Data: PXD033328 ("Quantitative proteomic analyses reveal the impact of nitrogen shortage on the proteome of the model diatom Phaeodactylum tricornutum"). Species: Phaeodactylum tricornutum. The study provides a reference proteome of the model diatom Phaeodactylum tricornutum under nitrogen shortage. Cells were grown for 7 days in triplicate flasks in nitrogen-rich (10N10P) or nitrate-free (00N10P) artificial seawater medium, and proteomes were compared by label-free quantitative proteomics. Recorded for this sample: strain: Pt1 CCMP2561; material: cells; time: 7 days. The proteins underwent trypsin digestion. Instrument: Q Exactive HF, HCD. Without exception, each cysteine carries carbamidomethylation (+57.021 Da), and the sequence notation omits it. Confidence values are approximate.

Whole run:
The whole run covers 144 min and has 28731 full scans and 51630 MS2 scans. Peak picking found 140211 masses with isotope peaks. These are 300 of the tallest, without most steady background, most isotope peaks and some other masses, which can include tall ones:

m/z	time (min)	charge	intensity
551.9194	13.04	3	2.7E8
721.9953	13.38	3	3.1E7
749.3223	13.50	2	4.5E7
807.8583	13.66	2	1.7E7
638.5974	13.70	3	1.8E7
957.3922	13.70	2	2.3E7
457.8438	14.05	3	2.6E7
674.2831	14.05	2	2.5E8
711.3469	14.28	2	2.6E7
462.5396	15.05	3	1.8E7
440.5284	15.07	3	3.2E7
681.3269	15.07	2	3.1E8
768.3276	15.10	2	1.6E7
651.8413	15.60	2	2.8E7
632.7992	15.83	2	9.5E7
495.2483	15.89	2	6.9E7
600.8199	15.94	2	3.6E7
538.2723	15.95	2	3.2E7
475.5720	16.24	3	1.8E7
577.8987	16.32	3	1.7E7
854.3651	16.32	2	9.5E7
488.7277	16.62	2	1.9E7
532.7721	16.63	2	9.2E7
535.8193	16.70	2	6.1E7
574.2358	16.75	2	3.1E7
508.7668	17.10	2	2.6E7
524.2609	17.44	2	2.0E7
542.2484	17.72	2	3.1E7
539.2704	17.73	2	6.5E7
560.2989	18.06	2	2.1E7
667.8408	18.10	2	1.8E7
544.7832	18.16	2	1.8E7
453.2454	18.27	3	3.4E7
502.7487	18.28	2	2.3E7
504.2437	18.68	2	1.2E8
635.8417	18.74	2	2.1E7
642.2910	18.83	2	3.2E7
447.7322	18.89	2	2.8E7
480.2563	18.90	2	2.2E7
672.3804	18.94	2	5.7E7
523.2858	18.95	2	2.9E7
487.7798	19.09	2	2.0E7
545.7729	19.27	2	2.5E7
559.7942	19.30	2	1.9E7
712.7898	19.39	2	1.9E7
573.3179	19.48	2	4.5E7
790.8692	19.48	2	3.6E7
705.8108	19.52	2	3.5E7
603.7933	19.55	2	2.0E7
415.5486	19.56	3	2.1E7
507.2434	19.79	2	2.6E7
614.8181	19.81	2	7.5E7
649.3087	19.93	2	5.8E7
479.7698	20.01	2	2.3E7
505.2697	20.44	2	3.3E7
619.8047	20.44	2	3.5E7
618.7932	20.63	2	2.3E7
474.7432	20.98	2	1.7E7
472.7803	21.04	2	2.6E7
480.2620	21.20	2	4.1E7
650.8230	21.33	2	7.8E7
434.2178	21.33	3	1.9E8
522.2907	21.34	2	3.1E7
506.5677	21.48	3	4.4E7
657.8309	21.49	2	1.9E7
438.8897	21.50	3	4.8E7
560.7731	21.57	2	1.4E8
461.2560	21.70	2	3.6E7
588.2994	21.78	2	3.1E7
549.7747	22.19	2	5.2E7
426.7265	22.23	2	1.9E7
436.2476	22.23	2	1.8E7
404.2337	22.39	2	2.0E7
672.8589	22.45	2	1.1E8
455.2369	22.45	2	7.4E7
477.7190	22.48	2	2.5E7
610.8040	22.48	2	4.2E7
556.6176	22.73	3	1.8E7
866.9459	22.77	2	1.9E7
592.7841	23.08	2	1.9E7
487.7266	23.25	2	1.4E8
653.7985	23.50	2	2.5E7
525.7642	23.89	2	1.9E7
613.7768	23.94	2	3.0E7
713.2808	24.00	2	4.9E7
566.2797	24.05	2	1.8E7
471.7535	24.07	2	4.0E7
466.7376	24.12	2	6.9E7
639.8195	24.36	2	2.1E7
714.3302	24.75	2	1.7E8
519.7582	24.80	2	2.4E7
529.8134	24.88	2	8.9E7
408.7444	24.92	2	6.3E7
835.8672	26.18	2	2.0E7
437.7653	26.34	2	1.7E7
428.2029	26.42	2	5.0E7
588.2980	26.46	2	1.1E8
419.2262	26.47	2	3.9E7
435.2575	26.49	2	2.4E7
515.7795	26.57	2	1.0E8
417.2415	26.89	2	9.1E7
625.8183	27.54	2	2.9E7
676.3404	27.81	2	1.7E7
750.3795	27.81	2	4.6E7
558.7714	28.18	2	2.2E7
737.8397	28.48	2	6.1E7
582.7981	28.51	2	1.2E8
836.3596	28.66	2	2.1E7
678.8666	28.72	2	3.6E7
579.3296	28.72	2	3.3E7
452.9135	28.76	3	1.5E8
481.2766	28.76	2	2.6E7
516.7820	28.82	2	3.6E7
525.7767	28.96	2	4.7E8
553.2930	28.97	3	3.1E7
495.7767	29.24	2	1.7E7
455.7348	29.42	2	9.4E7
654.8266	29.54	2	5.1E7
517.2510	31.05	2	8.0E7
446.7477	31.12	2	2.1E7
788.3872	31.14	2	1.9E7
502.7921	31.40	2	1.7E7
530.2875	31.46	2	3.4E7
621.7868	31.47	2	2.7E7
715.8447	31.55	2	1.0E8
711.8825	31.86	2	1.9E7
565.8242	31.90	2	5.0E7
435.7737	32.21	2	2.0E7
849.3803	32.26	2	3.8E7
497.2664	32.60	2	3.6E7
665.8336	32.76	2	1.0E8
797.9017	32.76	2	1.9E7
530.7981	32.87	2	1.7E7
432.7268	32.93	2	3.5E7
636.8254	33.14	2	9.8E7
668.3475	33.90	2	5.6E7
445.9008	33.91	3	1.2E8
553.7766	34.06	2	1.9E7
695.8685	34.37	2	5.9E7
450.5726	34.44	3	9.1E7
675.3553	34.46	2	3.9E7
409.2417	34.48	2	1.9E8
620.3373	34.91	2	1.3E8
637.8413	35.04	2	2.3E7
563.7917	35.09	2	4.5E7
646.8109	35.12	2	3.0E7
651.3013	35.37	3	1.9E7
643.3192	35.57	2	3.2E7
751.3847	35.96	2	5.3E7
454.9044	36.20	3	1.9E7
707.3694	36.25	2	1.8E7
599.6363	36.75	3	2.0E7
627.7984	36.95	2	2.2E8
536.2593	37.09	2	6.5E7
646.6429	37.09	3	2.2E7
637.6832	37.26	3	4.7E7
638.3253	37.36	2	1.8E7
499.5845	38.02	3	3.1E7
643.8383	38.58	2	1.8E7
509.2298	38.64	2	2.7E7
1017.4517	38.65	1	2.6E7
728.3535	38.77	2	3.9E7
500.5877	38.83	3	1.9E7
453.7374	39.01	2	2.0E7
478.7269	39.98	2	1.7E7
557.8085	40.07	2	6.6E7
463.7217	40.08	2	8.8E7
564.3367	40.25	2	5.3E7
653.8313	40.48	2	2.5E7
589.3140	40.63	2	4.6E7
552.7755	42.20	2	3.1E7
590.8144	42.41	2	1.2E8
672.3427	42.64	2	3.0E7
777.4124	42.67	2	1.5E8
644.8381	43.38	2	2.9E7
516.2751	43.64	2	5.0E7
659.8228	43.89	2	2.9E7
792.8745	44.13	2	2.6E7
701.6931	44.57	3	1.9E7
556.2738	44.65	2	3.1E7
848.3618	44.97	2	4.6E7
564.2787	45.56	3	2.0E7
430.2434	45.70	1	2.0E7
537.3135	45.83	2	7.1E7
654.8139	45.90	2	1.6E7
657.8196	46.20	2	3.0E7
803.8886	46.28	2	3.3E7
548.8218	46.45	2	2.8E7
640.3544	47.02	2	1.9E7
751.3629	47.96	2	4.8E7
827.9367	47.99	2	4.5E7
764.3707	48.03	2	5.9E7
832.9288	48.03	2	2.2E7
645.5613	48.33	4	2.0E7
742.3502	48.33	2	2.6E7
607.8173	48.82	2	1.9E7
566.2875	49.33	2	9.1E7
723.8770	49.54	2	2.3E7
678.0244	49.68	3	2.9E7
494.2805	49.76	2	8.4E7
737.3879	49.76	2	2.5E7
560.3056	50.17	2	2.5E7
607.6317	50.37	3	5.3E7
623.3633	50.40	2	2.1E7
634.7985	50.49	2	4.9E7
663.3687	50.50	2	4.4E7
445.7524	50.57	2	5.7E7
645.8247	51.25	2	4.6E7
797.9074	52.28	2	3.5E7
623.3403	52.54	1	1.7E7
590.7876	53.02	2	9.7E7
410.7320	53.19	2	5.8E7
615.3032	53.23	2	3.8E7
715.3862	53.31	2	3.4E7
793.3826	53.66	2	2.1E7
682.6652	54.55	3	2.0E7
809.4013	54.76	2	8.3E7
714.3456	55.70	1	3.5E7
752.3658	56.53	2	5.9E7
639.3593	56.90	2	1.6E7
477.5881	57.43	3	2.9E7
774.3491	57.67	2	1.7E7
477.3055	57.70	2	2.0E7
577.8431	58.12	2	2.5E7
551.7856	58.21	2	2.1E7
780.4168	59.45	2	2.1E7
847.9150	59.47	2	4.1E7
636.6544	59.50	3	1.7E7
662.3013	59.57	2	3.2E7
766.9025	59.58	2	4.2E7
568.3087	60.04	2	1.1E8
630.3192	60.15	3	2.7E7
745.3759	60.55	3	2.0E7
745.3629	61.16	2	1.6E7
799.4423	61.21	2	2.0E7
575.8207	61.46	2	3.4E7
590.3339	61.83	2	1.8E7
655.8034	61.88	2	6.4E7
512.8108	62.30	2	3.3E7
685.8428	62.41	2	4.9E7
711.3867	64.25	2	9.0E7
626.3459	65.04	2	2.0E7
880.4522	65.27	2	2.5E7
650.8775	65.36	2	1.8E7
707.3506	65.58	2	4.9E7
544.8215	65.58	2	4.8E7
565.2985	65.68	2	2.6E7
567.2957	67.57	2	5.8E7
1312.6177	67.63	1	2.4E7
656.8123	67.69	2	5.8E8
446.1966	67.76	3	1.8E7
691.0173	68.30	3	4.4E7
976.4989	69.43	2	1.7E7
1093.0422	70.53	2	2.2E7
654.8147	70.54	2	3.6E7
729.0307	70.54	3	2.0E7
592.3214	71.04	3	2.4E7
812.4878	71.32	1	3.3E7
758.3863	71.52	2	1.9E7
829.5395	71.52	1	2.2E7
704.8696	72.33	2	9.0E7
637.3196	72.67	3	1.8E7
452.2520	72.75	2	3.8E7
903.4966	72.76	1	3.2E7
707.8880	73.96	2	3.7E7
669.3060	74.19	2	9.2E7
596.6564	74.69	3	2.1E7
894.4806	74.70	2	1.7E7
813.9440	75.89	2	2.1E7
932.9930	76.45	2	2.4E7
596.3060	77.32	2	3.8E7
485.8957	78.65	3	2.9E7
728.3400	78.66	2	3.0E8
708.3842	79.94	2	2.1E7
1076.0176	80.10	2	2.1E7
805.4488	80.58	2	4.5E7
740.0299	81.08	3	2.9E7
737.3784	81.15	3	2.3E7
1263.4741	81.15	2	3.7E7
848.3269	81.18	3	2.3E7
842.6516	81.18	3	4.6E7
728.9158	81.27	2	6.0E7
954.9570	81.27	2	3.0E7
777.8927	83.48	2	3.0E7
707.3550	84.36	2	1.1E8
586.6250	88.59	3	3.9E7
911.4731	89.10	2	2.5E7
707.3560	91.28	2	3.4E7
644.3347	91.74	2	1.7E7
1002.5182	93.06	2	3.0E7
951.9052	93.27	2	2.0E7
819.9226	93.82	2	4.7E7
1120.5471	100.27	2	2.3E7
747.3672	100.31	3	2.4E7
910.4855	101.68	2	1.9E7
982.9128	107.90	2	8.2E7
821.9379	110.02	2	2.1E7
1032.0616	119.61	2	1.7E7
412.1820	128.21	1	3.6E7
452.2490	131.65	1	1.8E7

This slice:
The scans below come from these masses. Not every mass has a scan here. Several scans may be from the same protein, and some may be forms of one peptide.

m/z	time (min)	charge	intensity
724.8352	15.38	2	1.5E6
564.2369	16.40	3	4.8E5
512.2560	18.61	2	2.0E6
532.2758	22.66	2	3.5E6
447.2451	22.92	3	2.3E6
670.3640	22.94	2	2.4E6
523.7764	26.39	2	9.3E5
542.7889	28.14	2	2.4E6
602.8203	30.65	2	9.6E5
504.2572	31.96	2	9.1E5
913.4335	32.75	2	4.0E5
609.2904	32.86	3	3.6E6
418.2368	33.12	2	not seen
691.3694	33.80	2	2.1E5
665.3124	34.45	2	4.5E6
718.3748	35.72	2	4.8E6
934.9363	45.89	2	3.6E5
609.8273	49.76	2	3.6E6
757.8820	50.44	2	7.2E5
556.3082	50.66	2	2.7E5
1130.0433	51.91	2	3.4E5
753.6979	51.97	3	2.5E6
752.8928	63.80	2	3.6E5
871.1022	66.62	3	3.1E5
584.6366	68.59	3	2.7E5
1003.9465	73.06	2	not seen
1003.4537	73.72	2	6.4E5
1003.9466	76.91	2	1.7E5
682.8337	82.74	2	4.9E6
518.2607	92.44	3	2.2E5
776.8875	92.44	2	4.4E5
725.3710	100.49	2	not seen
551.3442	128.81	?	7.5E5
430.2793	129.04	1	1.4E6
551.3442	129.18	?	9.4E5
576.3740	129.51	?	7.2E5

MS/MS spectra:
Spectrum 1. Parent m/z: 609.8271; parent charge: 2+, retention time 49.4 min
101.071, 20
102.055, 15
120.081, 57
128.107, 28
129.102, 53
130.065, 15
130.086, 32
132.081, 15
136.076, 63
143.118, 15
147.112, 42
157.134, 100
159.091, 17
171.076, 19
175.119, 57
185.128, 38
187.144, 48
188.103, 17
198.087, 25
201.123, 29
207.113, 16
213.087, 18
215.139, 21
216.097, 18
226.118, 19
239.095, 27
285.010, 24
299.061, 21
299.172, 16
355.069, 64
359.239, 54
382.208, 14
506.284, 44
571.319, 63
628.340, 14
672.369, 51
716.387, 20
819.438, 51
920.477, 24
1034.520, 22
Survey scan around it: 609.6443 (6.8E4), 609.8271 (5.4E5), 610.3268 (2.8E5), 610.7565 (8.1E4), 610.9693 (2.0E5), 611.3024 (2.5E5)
Ion assignments:
- y1 +R, 175.119
- y3 +IA, 359.239
- y5 +PD, 571.319
- y6 +T, 672.369
- y7 +F, 819.438
- y8 +T, 920.477
- y9 +N, 1034.520
- b2 +AI, 185.128
- b3 +N, 299.172
- b4-H2O, 382.208
- a2, 157.134
- int. NT-CO, 188.103
- int. NT-H2O, 198.087
- int. PD, 213.087
- int. NT, 216.097
- imm F, 120.081
Likeliest peptide: AINTFTPDIAR (near certain)

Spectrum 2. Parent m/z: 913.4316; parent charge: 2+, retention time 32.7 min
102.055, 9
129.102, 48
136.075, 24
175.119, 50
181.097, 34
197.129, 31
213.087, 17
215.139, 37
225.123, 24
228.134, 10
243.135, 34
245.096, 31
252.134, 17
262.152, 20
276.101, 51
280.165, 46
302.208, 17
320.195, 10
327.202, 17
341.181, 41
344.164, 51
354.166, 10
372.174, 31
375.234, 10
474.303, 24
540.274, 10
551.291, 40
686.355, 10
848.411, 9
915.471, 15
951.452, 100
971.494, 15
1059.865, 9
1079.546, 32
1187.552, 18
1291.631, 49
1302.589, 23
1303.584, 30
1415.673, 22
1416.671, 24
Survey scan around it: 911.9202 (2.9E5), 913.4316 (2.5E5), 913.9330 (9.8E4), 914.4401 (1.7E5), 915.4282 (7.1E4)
Ion assignments:
- y1 +R, 175.119
- y4 +YNV, 551.291
- y8, 951.452
- y9 +K, 1079.546
- y9^2, 540.274
- y11 +PD, 1291.631
- b2 +EL, 243.135
- b3 +E, 372.174
- b2-H2O, 225.123
- b3-H2O, 354.166
- a1, 102.055
- a2, 215.139
- int. PD, 213.087
- int. PDK, 341.181
- imm Y, 136.075
Likeliest peptide: ELEYPDKPSTDYNVR (near certain)

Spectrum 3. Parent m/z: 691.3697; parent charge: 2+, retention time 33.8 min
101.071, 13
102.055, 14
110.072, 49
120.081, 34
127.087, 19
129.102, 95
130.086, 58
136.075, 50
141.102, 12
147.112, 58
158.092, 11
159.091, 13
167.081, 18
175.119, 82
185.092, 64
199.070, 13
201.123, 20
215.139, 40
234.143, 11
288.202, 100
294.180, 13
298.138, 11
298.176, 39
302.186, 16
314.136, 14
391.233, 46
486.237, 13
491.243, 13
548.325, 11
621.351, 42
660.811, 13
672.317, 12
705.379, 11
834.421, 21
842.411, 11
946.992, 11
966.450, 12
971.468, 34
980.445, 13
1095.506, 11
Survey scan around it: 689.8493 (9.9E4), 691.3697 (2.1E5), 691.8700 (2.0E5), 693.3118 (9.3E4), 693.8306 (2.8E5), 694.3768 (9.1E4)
Ion assignments:
- y1 +K, 147.112
- y7, 705.379
- y8 +E, 834.421
- y9 +H, 971.468
- y9^2, 486.237
- b2 +[Acetyl]-AA, 185.092
- b3 +L, 298.176
- b5 +LH, 548.325
- y1-H2O, 129.102
- y1-NH3, 130.086
- b2-H2O, 167.081
- imm E, 102.055
- imm H, 110.072
Likeliest peptide: [Acetyl]-AALLHEASEATVK (likely)

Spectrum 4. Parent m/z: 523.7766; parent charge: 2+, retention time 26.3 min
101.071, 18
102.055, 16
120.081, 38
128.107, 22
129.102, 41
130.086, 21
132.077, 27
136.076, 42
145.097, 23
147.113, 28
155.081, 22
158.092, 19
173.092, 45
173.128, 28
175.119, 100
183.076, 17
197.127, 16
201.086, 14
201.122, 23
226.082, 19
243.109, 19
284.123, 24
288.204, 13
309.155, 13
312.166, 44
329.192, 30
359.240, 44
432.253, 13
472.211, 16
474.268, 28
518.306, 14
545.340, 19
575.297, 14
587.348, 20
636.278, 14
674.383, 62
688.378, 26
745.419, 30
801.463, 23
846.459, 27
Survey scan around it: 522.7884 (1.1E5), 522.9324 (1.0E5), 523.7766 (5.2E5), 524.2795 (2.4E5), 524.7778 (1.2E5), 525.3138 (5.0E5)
Ion assignments:
- y1 +R, 175.119
- y2 +I, 288.204
- y3 +A, 359.240
- y4 +D, 474.268
- y5 +I, 587.348
- y6 +S, 674.383
- y7 +A, 745.419
- y8 +T, 846.459
- b2 +EA, 201.086
- y1-NH3, 158.092
- b2-H2O, 183.076
- b3-H2O, 284.123
- a1, 102.055
- a2, 173.092
- int. SI-CO, 173.128
- int. SI, 201.122
Likeliest peptide: EATASIDAIR (near certain)

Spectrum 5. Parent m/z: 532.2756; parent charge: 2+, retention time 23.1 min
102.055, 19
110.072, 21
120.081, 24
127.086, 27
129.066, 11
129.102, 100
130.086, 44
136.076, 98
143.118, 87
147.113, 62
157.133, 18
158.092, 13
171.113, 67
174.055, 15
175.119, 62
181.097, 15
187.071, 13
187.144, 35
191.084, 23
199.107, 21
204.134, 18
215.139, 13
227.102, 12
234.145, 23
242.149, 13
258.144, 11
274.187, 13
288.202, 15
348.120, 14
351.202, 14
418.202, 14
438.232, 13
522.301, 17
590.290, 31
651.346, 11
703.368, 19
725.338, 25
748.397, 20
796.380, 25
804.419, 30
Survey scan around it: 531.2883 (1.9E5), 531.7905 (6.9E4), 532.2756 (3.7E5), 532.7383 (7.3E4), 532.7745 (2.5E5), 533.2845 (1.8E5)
Ion assignments:
- y1 +K, 147.113
- y2 +S, 234.145
- b3 +M[Oxidation]AE, 348.120
- y1-H2O, 129.102
- y1-NH3, 130.086
- a2, 191.084
- imm E, 102.055
Likeliest peptide: M[Oxidation]AELLNAASK (likely)

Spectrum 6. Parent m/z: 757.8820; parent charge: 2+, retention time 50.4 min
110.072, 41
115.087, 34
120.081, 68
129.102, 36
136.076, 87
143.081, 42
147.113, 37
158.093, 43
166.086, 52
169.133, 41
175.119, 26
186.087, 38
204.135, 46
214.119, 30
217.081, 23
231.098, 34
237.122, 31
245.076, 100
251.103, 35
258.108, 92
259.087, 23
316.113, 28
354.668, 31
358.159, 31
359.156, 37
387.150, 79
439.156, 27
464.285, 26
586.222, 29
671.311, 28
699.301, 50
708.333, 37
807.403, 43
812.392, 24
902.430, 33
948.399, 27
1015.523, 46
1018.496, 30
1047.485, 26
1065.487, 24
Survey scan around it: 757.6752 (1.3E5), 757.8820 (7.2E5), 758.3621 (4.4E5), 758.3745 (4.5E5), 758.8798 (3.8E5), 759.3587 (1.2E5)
Ion assignments:
- y1 +K, 147.113
- y2 +G, 204.135
- y4 +FI, 464.285
- y8, 902.430
- y9 +I, 1015.523
- b2 +AA, 143.081
- b3 +D, 258.108
- b4 +E, 387.150
- y1-H2O, 129.102
- a2, 115.087
- a4, 359.156
- int. ADE, 316.113
- int. DEI, 358.159
- int. DEGH, 439.156
- imm H, 110.072
- imm F, 120.081
Likeliest peptide: AADEIIDEGHFIGK (very likely)

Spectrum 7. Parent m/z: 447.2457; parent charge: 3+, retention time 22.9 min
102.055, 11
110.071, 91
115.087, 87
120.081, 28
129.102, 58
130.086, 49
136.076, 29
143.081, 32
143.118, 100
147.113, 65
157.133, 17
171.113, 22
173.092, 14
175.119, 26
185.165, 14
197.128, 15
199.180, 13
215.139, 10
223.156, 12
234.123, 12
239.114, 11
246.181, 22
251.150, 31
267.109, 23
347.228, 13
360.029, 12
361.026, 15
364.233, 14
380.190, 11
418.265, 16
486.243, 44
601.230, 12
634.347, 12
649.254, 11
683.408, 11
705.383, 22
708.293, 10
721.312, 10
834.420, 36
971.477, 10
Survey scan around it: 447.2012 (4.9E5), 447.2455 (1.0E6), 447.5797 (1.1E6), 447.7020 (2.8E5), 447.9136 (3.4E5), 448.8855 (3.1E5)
Ion assignments:
- y1 +K, 147.113
- y2 +V, 246.181
- y3 +T, 347.228
- y4 +A, 418.265
- y7 +ASE, 705.383
- y8 +E, 834.420
- y9 +H, 971.477
- y9^2, 486.243
- b2 +AA, 143.081
- y1-H2O, 129.102
- y1-NH3, 130.086
- a2, 115.087
- int. AT, 173.092
- int. LH-CO, 223.156
- int. HE-CO, 239.114
- int. LH, 251.150
- int. HE, 267.109
- int. LLH, 364.233
- int. LHE, 380.190
- imm E, 102.055
- imm H, 110.071
Likeliest peptide: AALLHEASEATVK (near certain)

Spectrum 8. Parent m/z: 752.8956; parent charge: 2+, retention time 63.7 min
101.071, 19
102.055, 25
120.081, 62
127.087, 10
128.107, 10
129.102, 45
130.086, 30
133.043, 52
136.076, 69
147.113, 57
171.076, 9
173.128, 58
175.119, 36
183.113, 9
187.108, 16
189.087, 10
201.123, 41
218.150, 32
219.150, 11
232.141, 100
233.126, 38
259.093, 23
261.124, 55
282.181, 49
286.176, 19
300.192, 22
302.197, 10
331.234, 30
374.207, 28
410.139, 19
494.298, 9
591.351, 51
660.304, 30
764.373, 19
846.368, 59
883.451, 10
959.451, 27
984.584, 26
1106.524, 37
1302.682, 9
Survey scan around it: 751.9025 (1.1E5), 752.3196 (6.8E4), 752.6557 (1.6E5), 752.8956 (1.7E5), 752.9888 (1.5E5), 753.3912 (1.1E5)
Ion assignments:
- y1 +R, 175.119
- y2 +G, 232.141
- y7, 660.304
- y9 +GE, 846.368
- y10 +I, 959.451
- y11 +F, 1106.524
- b2 +IS, 201.123
- b3 +V, 300.192
- b2-H2O, 183.113
- b3-H2O, 282.181
- a2, 173.128
- int. SV, 187.108
- int. SVV, 286.176
- imm Q, 101.071
- imm E, 102.055
- imm F, 120.081
Likeliest peptide: ISVVFIGEGGAQN[Deamidated]GR (near certain)

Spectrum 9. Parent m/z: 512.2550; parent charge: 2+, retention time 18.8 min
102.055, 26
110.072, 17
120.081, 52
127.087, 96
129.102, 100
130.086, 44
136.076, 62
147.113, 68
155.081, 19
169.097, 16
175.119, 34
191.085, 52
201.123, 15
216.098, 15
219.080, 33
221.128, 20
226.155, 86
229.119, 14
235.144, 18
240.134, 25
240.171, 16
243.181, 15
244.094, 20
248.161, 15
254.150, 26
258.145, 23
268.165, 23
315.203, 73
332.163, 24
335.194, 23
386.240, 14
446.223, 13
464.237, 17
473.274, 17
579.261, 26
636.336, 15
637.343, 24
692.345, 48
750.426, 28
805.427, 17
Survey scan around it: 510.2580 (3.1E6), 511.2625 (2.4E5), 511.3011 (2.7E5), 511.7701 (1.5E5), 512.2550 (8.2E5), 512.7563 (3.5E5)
Ion assignments:
- y1 +K, 147.113
- y2 +T, 248.161
- y3 +S, 335.194
- y4 +E, 464.237
- y5 +D, 579.261
- y6 +L, 692.345
- y7 +I, 805.427
- b2 +M[Oxidation]A, 219.080
- b3 +I, 332.163
- y1-H2O, 129.102
- y1-NH3, 130.086
- y4-H2O, 446.223
- b2-CH4SO, 155.081
- b3-CH4SO, 268.165
- a2, 191.085
- imm E, 102.055
Likeliest peptide: M[Oxidation]AILDESTK (near certain)

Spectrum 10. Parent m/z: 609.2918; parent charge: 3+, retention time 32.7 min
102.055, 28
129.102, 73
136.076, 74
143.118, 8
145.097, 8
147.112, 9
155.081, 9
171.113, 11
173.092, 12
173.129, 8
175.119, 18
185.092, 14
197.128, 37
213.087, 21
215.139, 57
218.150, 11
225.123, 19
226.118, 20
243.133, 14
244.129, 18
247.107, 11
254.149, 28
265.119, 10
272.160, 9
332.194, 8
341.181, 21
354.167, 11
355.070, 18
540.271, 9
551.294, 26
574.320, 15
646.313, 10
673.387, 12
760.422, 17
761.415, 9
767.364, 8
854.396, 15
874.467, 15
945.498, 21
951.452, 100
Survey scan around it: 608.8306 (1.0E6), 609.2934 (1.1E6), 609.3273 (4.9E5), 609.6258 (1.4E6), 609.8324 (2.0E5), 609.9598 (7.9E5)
Same neutral mass as scan 2, in a different charge state and at about the same time. Shared peaks include that scan's b2, y1, y4, y8 and y9^2.
Ion assignments:
- y1 +R, 175.119
- y4 +YNV, 551.294
- y6 +TD, 767.364
- y7 +S, 854.396
- y8 +P, 951.452
- y9^2 +K, 540.271
- y11^2 +PD, 646.313
- b2 +EL, 243.133
- b2-H2O, 225.123
- b3-H2O, 354.167
- a1, 102.055
- a2, 215.139
- int. PS, 185.092
- int. PD, 213.087
- int. DK, 244.129
- int. PDK, 341.181
- imm Y, 136.076
Likeliest peptide: ELEYPDKPSTDYNVR (near certain)

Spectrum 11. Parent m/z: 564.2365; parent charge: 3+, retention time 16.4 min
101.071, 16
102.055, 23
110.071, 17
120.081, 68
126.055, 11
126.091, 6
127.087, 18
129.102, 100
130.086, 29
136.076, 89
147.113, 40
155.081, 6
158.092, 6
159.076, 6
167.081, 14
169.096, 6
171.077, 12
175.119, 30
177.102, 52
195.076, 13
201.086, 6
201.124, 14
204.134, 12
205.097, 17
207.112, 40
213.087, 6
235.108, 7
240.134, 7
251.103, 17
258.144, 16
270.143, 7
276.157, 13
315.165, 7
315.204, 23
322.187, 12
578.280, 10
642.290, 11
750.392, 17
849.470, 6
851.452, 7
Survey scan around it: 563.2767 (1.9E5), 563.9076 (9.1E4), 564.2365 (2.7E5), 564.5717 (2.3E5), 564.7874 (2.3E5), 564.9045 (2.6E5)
Ion assignments:
- y1 +K, 147.113
- y2 +G, 204.134
- y5 +YM[Oxidation]Q, 642.290
- b2 +GF, 205.097
- y1-H2O, 129.102
- y1-NH3, 130.086
- y3-NH3, 315.165
- a2, 177.102
- imm Q, 101.071
- imm E, 102.055
- imm F, 120.081
- imm Y, 136.076
Likeliest peptide: GFENACNQQYM[Oxidation]QGK (very likely)

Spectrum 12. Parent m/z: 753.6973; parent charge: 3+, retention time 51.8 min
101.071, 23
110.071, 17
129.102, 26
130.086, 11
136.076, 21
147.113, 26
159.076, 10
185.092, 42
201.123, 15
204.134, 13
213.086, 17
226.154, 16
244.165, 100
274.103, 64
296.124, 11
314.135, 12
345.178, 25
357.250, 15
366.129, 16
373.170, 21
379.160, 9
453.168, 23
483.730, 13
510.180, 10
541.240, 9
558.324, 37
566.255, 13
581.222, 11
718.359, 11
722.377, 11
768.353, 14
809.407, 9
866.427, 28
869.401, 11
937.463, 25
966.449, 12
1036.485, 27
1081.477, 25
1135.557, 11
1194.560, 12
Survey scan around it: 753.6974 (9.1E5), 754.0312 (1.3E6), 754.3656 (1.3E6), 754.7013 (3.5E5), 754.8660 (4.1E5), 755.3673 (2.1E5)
Ion assignments:
- y1 +K, 147.113
- y2 +P, 244.165
- y3 +I, 357.250
- y6 +SYD, 722.377
- y7 +S, 809.407
- y8 +G, 866.427
- y9 +A, 937.463
- b2 +DP, 213.086
- b3 +T, 314.135
- b9, 966.449
- b9^2, 483.730
- b10 +D, 1081.477
- b10^2, 541.240
- b11 +L, 1194.560
- y1-H2O, 129.102
- y1-NH3, 130.086
- y2-H2O, 226.154
- b3-H2O, 296.124
- a2, 185.092
- int. SYD, 366.129
- imm Q, 101.071
- imm H, 110.071
- imm Y, 136.076
Likeliest peptide: DPTTTIHAEDLQAGSSYDIPK (near certain)

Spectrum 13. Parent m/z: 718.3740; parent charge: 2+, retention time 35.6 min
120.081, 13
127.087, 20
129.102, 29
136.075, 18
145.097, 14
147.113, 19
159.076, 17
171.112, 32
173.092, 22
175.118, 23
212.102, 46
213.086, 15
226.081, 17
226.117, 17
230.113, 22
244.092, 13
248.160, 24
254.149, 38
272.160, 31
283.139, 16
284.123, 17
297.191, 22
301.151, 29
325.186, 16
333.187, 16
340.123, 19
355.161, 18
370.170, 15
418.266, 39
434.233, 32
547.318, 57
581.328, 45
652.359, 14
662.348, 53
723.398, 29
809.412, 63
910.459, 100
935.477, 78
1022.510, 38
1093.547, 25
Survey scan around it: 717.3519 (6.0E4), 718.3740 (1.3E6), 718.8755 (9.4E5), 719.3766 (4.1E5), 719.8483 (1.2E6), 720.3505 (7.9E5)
Ion assignments:
- y1 +K, 147.113
- y2 +T, 248.160
- y4 +GL, 418.266
- y5 +Y, 581.328
- y6 +A, 652.359
- y7 +A, 723.398
- y9 +PD, 935.477
- y10 +S, 1022.510
- y11 +A, 1093.547
- b2 +IG, 171.112
- b3 +T, 272.160
- y1-H2O, 129.102
- b3-H2O, 254.149
- b4-H2O, 325.186
- int. GTA-H2O, 212.102
- int. GTA, 230.113
- int. PDA, 284.123
- int. GTAA, 301.151
- int. PDAA, 355.161
- imm Y, 136.075
Likeliest peptide: IGTAASPDAAYGLTK (near certain)

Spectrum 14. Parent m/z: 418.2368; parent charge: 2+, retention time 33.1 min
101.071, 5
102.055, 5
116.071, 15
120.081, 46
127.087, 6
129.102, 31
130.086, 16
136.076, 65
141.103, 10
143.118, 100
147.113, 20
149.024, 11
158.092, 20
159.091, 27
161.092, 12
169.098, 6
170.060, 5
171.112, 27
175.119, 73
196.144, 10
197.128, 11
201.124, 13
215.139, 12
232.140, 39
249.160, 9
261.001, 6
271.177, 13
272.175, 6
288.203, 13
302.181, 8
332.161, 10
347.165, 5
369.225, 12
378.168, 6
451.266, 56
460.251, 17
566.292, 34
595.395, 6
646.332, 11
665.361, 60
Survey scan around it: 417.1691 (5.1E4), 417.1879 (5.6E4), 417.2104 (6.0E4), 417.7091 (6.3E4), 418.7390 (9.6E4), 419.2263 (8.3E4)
Ion assignments:
- y1 +R, 175.119
- y2 +I, 288.203
- y3 +Y, 451.266
- y4 +D, 566.292
- y5 +V, 665.361
- b2 +AV, 171.112
- y1-NH3, 158.092
- y2-NH3, 271.177
- a2, 143.118
- int. VDY, 378.168
- imm Y, 136.076
Likeliest peptide: AVVDYIR (very likely)

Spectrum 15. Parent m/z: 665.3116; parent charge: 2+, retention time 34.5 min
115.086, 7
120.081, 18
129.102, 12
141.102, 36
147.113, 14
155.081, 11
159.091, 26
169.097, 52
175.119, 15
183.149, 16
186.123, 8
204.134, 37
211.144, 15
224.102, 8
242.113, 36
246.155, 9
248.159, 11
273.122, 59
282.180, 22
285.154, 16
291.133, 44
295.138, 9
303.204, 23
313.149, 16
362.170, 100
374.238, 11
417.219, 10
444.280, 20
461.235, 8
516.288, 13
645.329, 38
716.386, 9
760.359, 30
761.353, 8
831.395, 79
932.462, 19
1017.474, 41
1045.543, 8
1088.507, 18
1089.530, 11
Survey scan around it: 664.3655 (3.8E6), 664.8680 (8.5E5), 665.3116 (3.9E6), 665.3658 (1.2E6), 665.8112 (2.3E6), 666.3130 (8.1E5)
Ion assignments:
- y1 +R, 175.119
- y3 +NQ, 417.219
- y4 +V, 516.288
- y5 +E, 645.329
- y6 +D, 760.359
- y7 +A, 831.395
- y8 +W, 1017.474
- y9 +A, 1088.507
- b3 +SGP, 242.113
- b4 +A, 313.149
- b3-H2O, 224.102
- b4-H2O, 295.138
- a4, 285.154
- imm W, 159.091
Likeliest peptide: SGPAWADEVNQR (near certain)

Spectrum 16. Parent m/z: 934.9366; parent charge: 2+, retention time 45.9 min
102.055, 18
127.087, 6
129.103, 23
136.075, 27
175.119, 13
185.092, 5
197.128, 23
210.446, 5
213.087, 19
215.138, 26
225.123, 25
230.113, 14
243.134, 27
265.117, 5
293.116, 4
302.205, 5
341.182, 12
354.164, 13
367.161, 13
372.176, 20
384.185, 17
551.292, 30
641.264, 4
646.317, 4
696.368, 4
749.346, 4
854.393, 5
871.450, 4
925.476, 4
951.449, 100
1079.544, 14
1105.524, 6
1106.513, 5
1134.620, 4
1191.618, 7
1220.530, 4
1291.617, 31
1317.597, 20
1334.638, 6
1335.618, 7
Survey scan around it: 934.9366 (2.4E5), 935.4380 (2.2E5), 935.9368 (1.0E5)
Ion assignments: none made
Likeliest peptide: no reliable match

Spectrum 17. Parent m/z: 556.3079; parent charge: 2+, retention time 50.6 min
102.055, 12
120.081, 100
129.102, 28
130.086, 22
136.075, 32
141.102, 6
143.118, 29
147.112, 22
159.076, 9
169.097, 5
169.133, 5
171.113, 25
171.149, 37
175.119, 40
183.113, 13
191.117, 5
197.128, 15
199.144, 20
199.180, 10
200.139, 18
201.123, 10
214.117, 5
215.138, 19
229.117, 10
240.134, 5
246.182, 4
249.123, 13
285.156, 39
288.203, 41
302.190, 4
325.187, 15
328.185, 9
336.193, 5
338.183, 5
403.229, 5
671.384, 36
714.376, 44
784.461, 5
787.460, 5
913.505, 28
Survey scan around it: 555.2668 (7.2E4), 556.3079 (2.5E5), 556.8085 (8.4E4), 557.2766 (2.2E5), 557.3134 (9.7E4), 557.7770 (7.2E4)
Ion assignments:
- y1 +R, 175.119
- y2 +L, 288.203
- y3 +D, 403.229
- y6 +PVD, 714.376
- b2 +AV, 171.113
- b3 +N, 285.156
- a2, 143.118
- int. NIP, 325.187
Likeliest peptide: AVNIPVDDLR (near certain)

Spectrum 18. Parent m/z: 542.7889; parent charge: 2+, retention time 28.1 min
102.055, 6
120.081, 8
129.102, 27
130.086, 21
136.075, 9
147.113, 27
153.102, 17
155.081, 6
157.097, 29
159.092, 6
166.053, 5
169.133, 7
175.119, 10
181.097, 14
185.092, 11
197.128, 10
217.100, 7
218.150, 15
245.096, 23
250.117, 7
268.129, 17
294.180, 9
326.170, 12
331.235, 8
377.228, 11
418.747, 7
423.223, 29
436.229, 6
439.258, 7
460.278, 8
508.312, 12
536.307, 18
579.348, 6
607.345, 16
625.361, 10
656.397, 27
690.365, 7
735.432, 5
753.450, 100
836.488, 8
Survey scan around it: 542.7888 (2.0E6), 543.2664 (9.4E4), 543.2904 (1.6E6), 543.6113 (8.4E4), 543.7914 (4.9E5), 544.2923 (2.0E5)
Ion assignments:
- y1 +K, 147.113
- y2 +A, 218.150
- y3 +L, 331.235
- y4 +E, 460.278
- y6 +PV, 656.397
- y7 +P, 753.450
- y7^2, 377.228
- b2 +SP, 185.092
- y1-H2O, 129.102
- y1-NH3, 130.086
- y7-H2O, 735.432
- y8-CH4SO, 836.488
- b3-CH4SO, 268.129
- a2, 157.097
- int. PV-CO, 169.133
- int. PV, 197.128
- int. PM[Oxidation]-CO, 217.100
- int. PM[Oxidation], 245.096
- int. PPV, 294.180
- int. PVE, 326.170
- int. PPVE, 423.223
- int. PPVEL, 536.307
- int. PPVELA, 607.345
- imm E, 102.055
Likeliest peptide: SPM[Oxidation]PPVELAK (near certain)

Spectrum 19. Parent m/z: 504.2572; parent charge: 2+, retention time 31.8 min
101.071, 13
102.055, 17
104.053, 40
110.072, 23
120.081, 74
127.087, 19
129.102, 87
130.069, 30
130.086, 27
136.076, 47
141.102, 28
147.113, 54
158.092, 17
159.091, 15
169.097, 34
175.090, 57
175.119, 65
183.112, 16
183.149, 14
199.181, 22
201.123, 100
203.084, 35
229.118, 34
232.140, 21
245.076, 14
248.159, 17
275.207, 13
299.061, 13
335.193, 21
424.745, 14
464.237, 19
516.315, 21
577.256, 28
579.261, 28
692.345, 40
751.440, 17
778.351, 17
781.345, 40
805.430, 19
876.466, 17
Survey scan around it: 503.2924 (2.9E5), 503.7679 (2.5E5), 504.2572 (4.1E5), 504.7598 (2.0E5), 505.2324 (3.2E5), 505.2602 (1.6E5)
Compared with scan 9, the neutral mass is about 16.00 Da lighter. Shared peaks include that scan's y1, y2, y3, y4, y5, y6 and y7. Shifted by that mass: that scan's b2 to 203.084.
Ion assignments:
- y1 +K, 147.113
- y2 +T, 248.159
- y3 +S, 335.193
- y4 +E, 464.237
- y5 +D, 579.261
- y6 +L, 692.345
- y7 +I, 805.430
- y8 +A, 876.466
- b2 +MA, 203.084
- y1-H2O, 129.102
- y1-NH3, 130.086
- a2, 175.090
- imm E, 102.055
- imm M, 104.053
Likeliest peptide: MAILDESTK (near certain)

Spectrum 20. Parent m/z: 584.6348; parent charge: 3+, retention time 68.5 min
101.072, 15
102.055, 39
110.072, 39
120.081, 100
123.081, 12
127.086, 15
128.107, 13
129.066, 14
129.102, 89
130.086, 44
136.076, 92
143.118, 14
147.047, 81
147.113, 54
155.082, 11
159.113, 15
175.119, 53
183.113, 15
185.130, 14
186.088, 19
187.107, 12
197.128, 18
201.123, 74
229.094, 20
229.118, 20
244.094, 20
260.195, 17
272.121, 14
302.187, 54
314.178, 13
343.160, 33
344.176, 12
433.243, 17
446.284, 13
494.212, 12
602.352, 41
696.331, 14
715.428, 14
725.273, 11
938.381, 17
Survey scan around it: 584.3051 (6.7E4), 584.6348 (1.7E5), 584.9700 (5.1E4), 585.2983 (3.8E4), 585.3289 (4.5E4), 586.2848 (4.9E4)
Ion assignments:
- y1 +K, 147.113
- y2 +I, 260.195
- y6, 602.352
- y7 +I, 715.428
- b2 +DL, 229.118
- b6, 725.273
- b8 +VN, 938.381
- y1-H2O, 129.102
- y1-NH3, 130.086
- a2, 201.123
- int. GDA, 244.094
- int. VGD, 272.121
- int. VGDA, 343.160
- imm E, 102.055
- imm H, 110.072
Likeliest peptide: DLEDHDVNVIVGDAIK (very likely)

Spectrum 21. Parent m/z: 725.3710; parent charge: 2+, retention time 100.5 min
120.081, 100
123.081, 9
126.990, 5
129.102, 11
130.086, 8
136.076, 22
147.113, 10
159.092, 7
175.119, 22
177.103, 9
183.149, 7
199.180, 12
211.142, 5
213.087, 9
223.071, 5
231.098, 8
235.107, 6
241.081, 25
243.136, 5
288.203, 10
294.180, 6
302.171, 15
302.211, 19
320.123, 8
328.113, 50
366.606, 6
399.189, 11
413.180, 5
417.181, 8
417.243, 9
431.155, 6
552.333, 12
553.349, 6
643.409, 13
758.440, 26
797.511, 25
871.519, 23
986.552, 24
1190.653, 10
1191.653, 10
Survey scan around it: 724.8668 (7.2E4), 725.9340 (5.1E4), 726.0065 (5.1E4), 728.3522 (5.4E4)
Ion assignments:
- y1 +R, 175.119
- y2 +L, 288.203
- y3 +E, 417.243
- y5 +LI, 643.409
- y6 +D, 758.440
- y7 +I, 871.519
- y8 +D, 986.552
- y10 +GF, 1190.653
- b2-H2O, 241.081
- a2, 231.098
- int. IE, 243.136
- int. GFD, 320.123
- imm F, 120.081
- y10+i, 1191.653
Likeliest peptide: EEGFDIDLIELR via the M+1 peak (near certain)

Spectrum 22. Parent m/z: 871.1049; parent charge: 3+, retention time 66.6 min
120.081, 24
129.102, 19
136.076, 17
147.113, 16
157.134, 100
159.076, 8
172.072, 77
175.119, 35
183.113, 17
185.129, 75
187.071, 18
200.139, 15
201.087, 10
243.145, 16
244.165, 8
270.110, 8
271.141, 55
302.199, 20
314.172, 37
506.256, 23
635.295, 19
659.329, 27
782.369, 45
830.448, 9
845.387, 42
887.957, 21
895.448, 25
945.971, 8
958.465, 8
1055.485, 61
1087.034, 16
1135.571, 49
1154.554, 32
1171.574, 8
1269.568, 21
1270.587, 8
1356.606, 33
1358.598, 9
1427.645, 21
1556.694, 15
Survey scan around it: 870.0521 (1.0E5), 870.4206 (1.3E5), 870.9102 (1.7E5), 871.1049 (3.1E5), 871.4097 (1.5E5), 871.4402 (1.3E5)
Ion assignments:
- y1 +R, 175.119
- y7, 659.329
- y9 +GE, 845.387
- y10 +I, 958.465
- y16^2, 830.448
- y17^2 +D, 887.957
- y21^2, 1087.034
- y22^2 +P, 1135.571
- b2 +GN, 172.072
- b3 +V, 271.141
- a3, 243.145
- imm F, 120.081
Likeliest peptide: GNVAPPADDDRISVVFIGEGGAQNGR (very likely)

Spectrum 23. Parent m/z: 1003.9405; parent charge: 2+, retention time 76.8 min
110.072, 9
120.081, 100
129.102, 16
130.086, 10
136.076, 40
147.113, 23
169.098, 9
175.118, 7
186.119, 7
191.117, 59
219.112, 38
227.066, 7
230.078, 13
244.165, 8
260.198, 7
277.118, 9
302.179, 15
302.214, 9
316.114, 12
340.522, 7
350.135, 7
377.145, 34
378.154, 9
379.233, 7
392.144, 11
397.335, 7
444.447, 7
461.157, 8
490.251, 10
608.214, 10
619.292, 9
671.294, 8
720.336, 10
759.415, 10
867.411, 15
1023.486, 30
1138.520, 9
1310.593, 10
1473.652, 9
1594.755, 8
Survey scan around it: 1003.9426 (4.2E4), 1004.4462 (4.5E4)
Ion assignments:
- y1 +K, 147.113
- y2 +L, 260.198
- y4 +DD, 490.251
- y5 +E, 619.292
- y6 +T, 720.336
- y7 +F, 867.411
- y9 +GV, 1023.486
- y10 +N[Deamidated], 1138.520
- y12 +TA, 1310.593
- y13 +Y, 1473.652
- b2 +AF, 219.112
- y1-H2O, 129.102
- y1-NH3, 130.086
- a2, 191.117
- int. FE, 277.118
- int. EDA, 316.114
- int. DAY, 350.135
- int. FED, 392.144
- imm F, 120.081
- imm Y, 136.076
Likeliest peptide: AFEDAYTAN[Deamidated]GVFTEDDLK (near certain)

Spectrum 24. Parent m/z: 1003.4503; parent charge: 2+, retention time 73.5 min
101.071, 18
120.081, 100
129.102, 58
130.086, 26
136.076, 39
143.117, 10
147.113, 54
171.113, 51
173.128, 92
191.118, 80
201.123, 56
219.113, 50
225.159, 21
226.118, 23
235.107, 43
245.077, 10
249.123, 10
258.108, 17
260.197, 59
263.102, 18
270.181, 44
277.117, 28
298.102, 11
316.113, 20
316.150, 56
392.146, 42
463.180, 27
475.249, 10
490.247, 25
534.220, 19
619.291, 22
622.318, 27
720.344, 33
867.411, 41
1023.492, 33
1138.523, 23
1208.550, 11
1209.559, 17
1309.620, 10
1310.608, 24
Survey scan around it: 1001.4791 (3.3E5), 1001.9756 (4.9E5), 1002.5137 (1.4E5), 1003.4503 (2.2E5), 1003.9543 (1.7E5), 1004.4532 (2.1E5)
Relative to scan 23, the neutral mass is about 0.98 Da lighter. Shared peaks include scan 23's b2, y1, y2, y4, y5, y6, y7 and y9. Shifted by that mass: scan 23's y12 to 1309.620.
Ion assignments:
- y1 +K, 147.113
- y2 +L, 260.197
- y4 +DD, 490.247
- y5 +E, 619.291
- y6 +T, 720.344
- y7 +F, 867.411
- y9 +GV, 1023.492
- y12 +TAN, 1309.620
- b2 +AF, 219.113
- b4 +ED, 463.180
- b5 +A, 534.220
- y1-H2O, 129.102
- y1-NH3, 130.086
- a2, 191.118
- int. AY, 235.107
- int. ED, 245.077
- int. FT, 249.123
- int. FE, 277.117
- int. EDA-H2O, 298.102
- int. EDA, 316.113
- int. FED, 392.146
- imm F, 120.081
- imm Y, 136.076
Likeliest peptide: AFEDAYTANGVFTEDDLK (near certain)

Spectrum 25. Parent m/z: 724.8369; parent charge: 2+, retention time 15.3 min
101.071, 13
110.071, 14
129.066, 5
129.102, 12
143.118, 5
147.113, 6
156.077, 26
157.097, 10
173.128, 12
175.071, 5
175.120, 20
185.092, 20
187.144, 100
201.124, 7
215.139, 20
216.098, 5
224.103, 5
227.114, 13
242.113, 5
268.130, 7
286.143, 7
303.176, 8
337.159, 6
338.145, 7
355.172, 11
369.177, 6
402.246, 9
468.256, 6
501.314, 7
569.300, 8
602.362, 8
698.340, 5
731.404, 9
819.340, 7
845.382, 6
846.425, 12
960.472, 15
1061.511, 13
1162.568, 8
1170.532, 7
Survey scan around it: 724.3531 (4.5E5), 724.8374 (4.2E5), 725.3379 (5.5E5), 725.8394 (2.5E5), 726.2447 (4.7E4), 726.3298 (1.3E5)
Ion assignments:
- y1 +H, 156.077
- y2 +A, 227.114
- y3 +Q, 355.172
- y4 +I, 468.256
- y5 +T, 569.300
- y6 +E, 698.340
- y7 +M[Oxidation], 845.382
- b2 +TI, 215.139
- y3-H2O, 337.159
- y3-NH3, 338.145
- y11-CH4SO, 1170.532
- a2, 187.144
- int. IS-CO, 173.128
- int. SS, 175.071
- int. IS, 201.124
- int. SQ, 216.098
- imm Q, 101.071
- imm H, 110.071
Likeliest peptide: TISSSQM[Oxidation]ETIQAH (near certain)

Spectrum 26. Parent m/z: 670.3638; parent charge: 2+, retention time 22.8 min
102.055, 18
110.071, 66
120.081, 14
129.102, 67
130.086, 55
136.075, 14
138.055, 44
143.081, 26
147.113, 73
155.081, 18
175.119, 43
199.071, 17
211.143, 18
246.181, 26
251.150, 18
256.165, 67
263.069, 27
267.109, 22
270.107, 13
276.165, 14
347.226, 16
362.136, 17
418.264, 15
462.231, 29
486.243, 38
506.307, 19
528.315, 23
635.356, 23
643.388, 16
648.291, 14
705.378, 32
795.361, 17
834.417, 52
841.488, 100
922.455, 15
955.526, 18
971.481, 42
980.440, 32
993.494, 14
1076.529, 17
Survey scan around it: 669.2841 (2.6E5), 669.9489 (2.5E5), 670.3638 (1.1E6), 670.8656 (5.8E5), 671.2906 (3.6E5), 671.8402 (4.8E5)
The same neutral mass as scan 7, in a different charge state and at about the same time. Shared peaks include that scan's y1, y2, y3, y4, y7, y8, y9 and y9^2.
Ion assignments:
- y1 +K, 147.113
- y2 +V, 246.181
- y3 +T, 347.226
- y4 +A, 418.264
- y7 +ASE, 705.378
- y8 +E, 834.417
- y9 +H, 971.481
- y9^2, 486.243
- b2 +AA, 143.081
- b3 +L, 256.165
- b5 +LH, 506.307
- b6 +E, 635.356
- b9 +ASE, 922.455
- b10 +A, 993.494
- y1-H2O, 129.102
- y1-NH3, 130.086
- b11-H2O, 1076.529
- int. LH, 251.150
- int. HE, 267.109
- imm E, 102.055
- imm H, 110.071
Likeliest peptide: AALLHEASEATVK (near certain)

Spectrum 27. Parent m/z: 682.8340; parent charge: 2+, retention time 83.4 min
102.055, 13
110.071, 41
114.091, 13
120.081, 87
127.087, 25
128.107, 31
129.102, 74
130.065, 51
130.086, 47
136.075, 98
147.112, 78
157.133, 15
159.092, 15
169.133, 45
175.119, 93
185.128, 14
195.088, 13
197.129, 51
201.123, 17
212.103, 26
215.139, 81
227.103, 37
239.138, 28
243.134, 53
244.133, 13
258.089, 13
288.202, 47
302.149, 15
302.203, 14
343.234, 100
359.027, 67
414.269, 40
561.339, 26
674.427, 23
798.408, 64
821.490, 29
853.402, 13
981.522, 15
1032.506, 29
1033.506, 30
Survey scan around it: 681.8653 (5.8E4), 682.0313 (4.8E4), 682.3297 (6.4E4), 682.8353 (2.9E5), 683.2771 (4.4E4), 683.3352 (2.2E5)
Ion assignments:
- y1 +K, 147.112
- y3 +PV, 343.234
- y4 +A, 414.269
- y5 +F, 561.339
- y6 +L, 674.427
- y7 +F, 821.490
- y8 +C, 981.522
- y1-H2O, 129.102
- y1-NH3, 130.086
- imm F, 120.081
Likeliest peptide: DNGPCFLFAPVK (near certain)

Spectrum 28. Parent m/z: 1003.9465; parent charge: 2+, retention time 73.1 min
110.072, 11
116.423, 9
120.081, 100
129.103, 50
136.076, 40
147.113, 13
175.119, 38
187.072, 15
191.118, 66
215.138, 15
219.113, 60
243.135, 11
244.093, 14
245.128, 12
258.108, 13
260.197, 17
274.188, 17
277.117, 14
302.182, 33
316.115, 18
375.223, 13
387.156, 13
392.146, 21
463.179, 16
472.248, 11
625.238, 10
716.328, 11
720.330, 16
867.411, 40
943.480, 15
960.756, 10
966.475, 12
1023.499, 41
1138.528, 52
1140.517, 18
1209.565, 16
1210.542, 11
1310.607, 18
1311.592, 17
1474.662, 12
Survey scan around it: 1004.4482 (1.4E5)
Same precursor as scan 23, but 4 min earlier. The peaks in common include that scan's b2, y1, y2, y7, y9, y10 and y12.
Ion assignments:
- y1 +K, 147.113
- y2 +L, 260.197
- y3 +D, 375.223
- y7, 867.411
- y8 +V, 966.475
- y9 +G, 1023.499
- y10 +N[Deamidated], 1138.528
- y11 +A, 1209.565
- y12 +T, 1310.607
- b2 +AF, 219.113
- b4 +ED, 463.179
- y1-H2O, 129.103
- a2, 191.118
- int. DA, 187.072
- int. AN[Deamidated]G, 244.093
- int. FE, 277.117
- int. EDA, 316.115
- int. FED, 392.146
- imm F, 120.081
- imm Y, 136.076
Likeliest peptide: AFEDAYTAN[Deamidated]GVFTEDDLK (near certain)

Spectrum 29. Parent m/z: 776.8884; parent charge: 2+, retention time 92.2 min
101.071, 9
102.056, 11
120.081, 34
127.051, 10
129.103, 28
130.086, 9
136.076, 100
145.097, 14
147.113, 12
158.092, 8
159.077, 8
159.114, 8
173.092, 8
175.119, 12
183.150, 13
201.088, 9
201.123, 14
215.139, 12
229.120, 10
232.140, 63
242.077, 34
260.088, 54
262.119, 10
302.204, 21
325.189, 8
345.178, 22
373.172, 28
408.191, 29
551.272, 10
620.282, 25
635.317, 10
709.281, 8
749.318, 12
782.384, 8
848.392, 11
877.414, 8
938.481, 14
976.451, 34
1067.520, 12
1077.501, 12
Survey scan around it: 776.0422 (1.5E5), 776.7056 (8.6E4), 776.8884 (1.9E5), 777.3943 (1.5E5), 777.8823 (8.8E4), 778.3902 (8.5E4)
Ion assignments:
- y1 +K, 147.113
- y3 +CT, 408.191
- y5 +NL, 635.317
- y6 +F, 782.384
- y8 +GV, 938.481
- y9 +E, 1067.520
- b3 +GSD, 260.088
- b4 +L, 373.172
- y1-H2O, 129.103
- y1-NH3, 130.086
- b2-H2O, 127.051
- b3-H2O, 242.077
- a4, 345.178
- imm E, 102.056
- imm F, 120.081
Likeliest peptide: GSDLIEGVFNLCTK (near certain)
Apparently also in the isolation window: QAGLTVTDVAEYTGAVECLDGR (3+), giving y1 175.119, y2 232.140, y5 620.282, y7 848.392, y9 976.451, y10 1077.501

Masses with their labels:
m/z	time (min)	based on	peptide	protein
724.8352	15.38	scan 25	TISSSQM[Oxidation]ETIQAH	Transketolase-like pyrimidine-binding domain-containing protein (A0A8J9SH34)
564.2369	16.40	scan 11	GFENACNQQYM[Oxidation]QGK	Transketolase-like pyrimidine-binding domain-containing protein (A0A8J9SH34)
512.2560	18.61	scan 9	M[Oxidation]AILDESTK	Transketolase-like pyrimidine-binding domain-containing protein (A0A8J9SH34)
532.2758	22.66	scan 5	M[Oxidation]AELLNAASK (uncertain)	Transketolase-like pyrimidine-binding domain-containing protein (A0A8J9SH34), if the peptide is right
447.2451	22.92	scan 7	AALLHEASEATVK	Transketolase-like pyrimidine-binding domain-containing protein (A0A8J9SH34)
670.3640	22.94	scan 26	AALLHEASEATVK	Transketolase-like pyrimidine-binding domain-containing protein (A0A8J9SH34)
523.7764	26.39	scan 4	EATASIDAIR	Transketolase-like pyrimidine-binding domain-containing protein (A0A8J9SH34)
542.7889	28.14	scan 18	SPM[Oxidation]PPVELAK	Transketolase-like pyrimidine-binding domain-containing protein (A0A8J9SH34)
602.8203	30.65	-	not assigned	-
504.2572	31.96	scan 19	MAILDESTK	Transketolase-like pyrimidine-binding domain-containing protein (A0A8J9SH34)
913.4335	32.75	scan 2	ELEYPDKPSTDYNVR	Transketolase-like pyrimidine-binding domain-containing protein (A0A8J9SH34)
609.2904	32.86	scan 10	ELEYPDKPSTDYNVR	Transketolase-like pyrimidine-binding domain-containing protein (A0A8J9SH34)
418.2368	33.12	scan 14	AVVDYIR	Transketolase-like pyrimidine-binding domain-containing protein (A0A8J9SH34)
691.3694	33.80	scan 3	[Acetyl]-AALLHEASEATVK (uncertain)	Transketolase-like pyrimidine-binding domain-containing protein (A0A8J9SH34), if the peptide is right
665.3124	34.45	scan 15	SGPAWADEVNQR	Transketolase-like pyrimidine-binding domain-containing protein (A0A8J9SH34)
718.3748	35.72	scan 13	IGTAASPDAAYGLTK	Transketolase-like pyrimidine-binding domain-containing protein (A0A8J9SH34)
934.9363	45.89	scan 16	not assigned	-
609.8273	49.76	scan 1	AINTFTPDIAR	Transketolase-like pyrimidine-binding domain-containing protein (A0A8J9SH34)
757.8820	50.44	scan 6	AADEIIDEGHFIGK	Transketolase-like pyrimidine-binding domain-containing protein (A0A8J9SH34)
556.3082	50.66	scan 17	AVNIPVDDLR	Rhodanese domain-containing protein (A0A8J9SZ64)
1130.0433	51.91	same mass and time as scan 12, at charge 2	DPTTTIHAEDLQAGSSYDIPK	Transketolase-like pyrimidine-binding domain-containing protein (A0A8J9SH34)
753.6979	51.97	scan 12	DPTTTIHAEDLQAGSSYDIPK	Transketolase-like pyrimidine-binding domain-containing protein (A0A8J9SH34)
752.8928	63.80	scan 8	ISVVFIGEGGAQN[Deamidated]GR	Transketolase-like pyrimidine-binding domain-containing protein (A0A8J9SH34)
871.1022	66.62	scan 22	GNVAPPADDDRISVVFIGEGGAQNGR	Transketolase-like pyrimidine-binding domain-containing protein (A0A8J9SH34)
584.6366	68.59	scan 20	DLEDHDVNVIVGDAIK	Rhodanese domain-containing protein (A0A8J9SZ64)
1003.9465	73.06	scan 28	AFEDAYTAN[Deamidated]GVFTEDDLK	Transketolase-like pyrimidine-binding domain-containing protein (A0A8J9SH34)
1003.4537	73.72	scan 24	AFEDAYTANGVFTEDDLK	Transketolase-like pyrimidine-binding domain-containing protein (A0A8J9SH34)
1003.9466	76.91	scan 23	AFEDAYTAN[Deamidated]GVFTEDDLK	Transketolase-like pyrimidine-binding domain-containing protein (A0A8J9SH34)
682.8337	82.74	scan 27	DNGPCFLFAPVK	Transketolase-like pyrimidine-binding domain-containing protein (A0A8J9SH34)
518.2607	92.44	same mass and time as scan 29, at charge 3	GSDLIEGVFNLCTK	Transketolase-like pyrimidine-binding domain-containing protein (A0A8J9SH34)
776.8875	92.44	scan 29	GSDLIEGVFNLCTK	Transketolase-like pyrimidine-binding domain-containing protein (A0A8J9SH34)
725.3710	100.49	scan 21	EEGFDIDLIELR via the M+1 peak	Transketolase-like pyrimidine-binding domain-containing protein (A0A8J9SH34)
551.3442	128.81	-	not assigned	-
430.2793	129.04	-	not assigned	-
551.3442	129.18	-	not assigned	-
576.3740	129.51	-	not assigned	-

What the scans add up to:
- Scans 1, 2, 4, 6, 7, 8, 9, 10, 11, 12, 13, 14, 15, 18, 19, 21, 22, 23, 24, 25, 26, 27, 28 and 29: 19 peptides of Transketolase-like pyrimidine-binding domain-containing protein (PTTT1_LOCUS10508, A0A8J9SH34). These scans cover residues 53-66, 180-205, 230-240, 272-278, 323-340, 360-409, 439-459, 470-483, 563-577, 582-593, 613-625, 641-662, 682-690 and 738-751 of its 753 residues. Scans 3 and 5 may belong here too.
- Scans 17 and 20: 2 peptides of Rhodanese domain-containing protein (PTTT1_LOCUS30798, A0A8J9SZ64). These scans cover residues 206-221 and 501-510 of its 566 residues.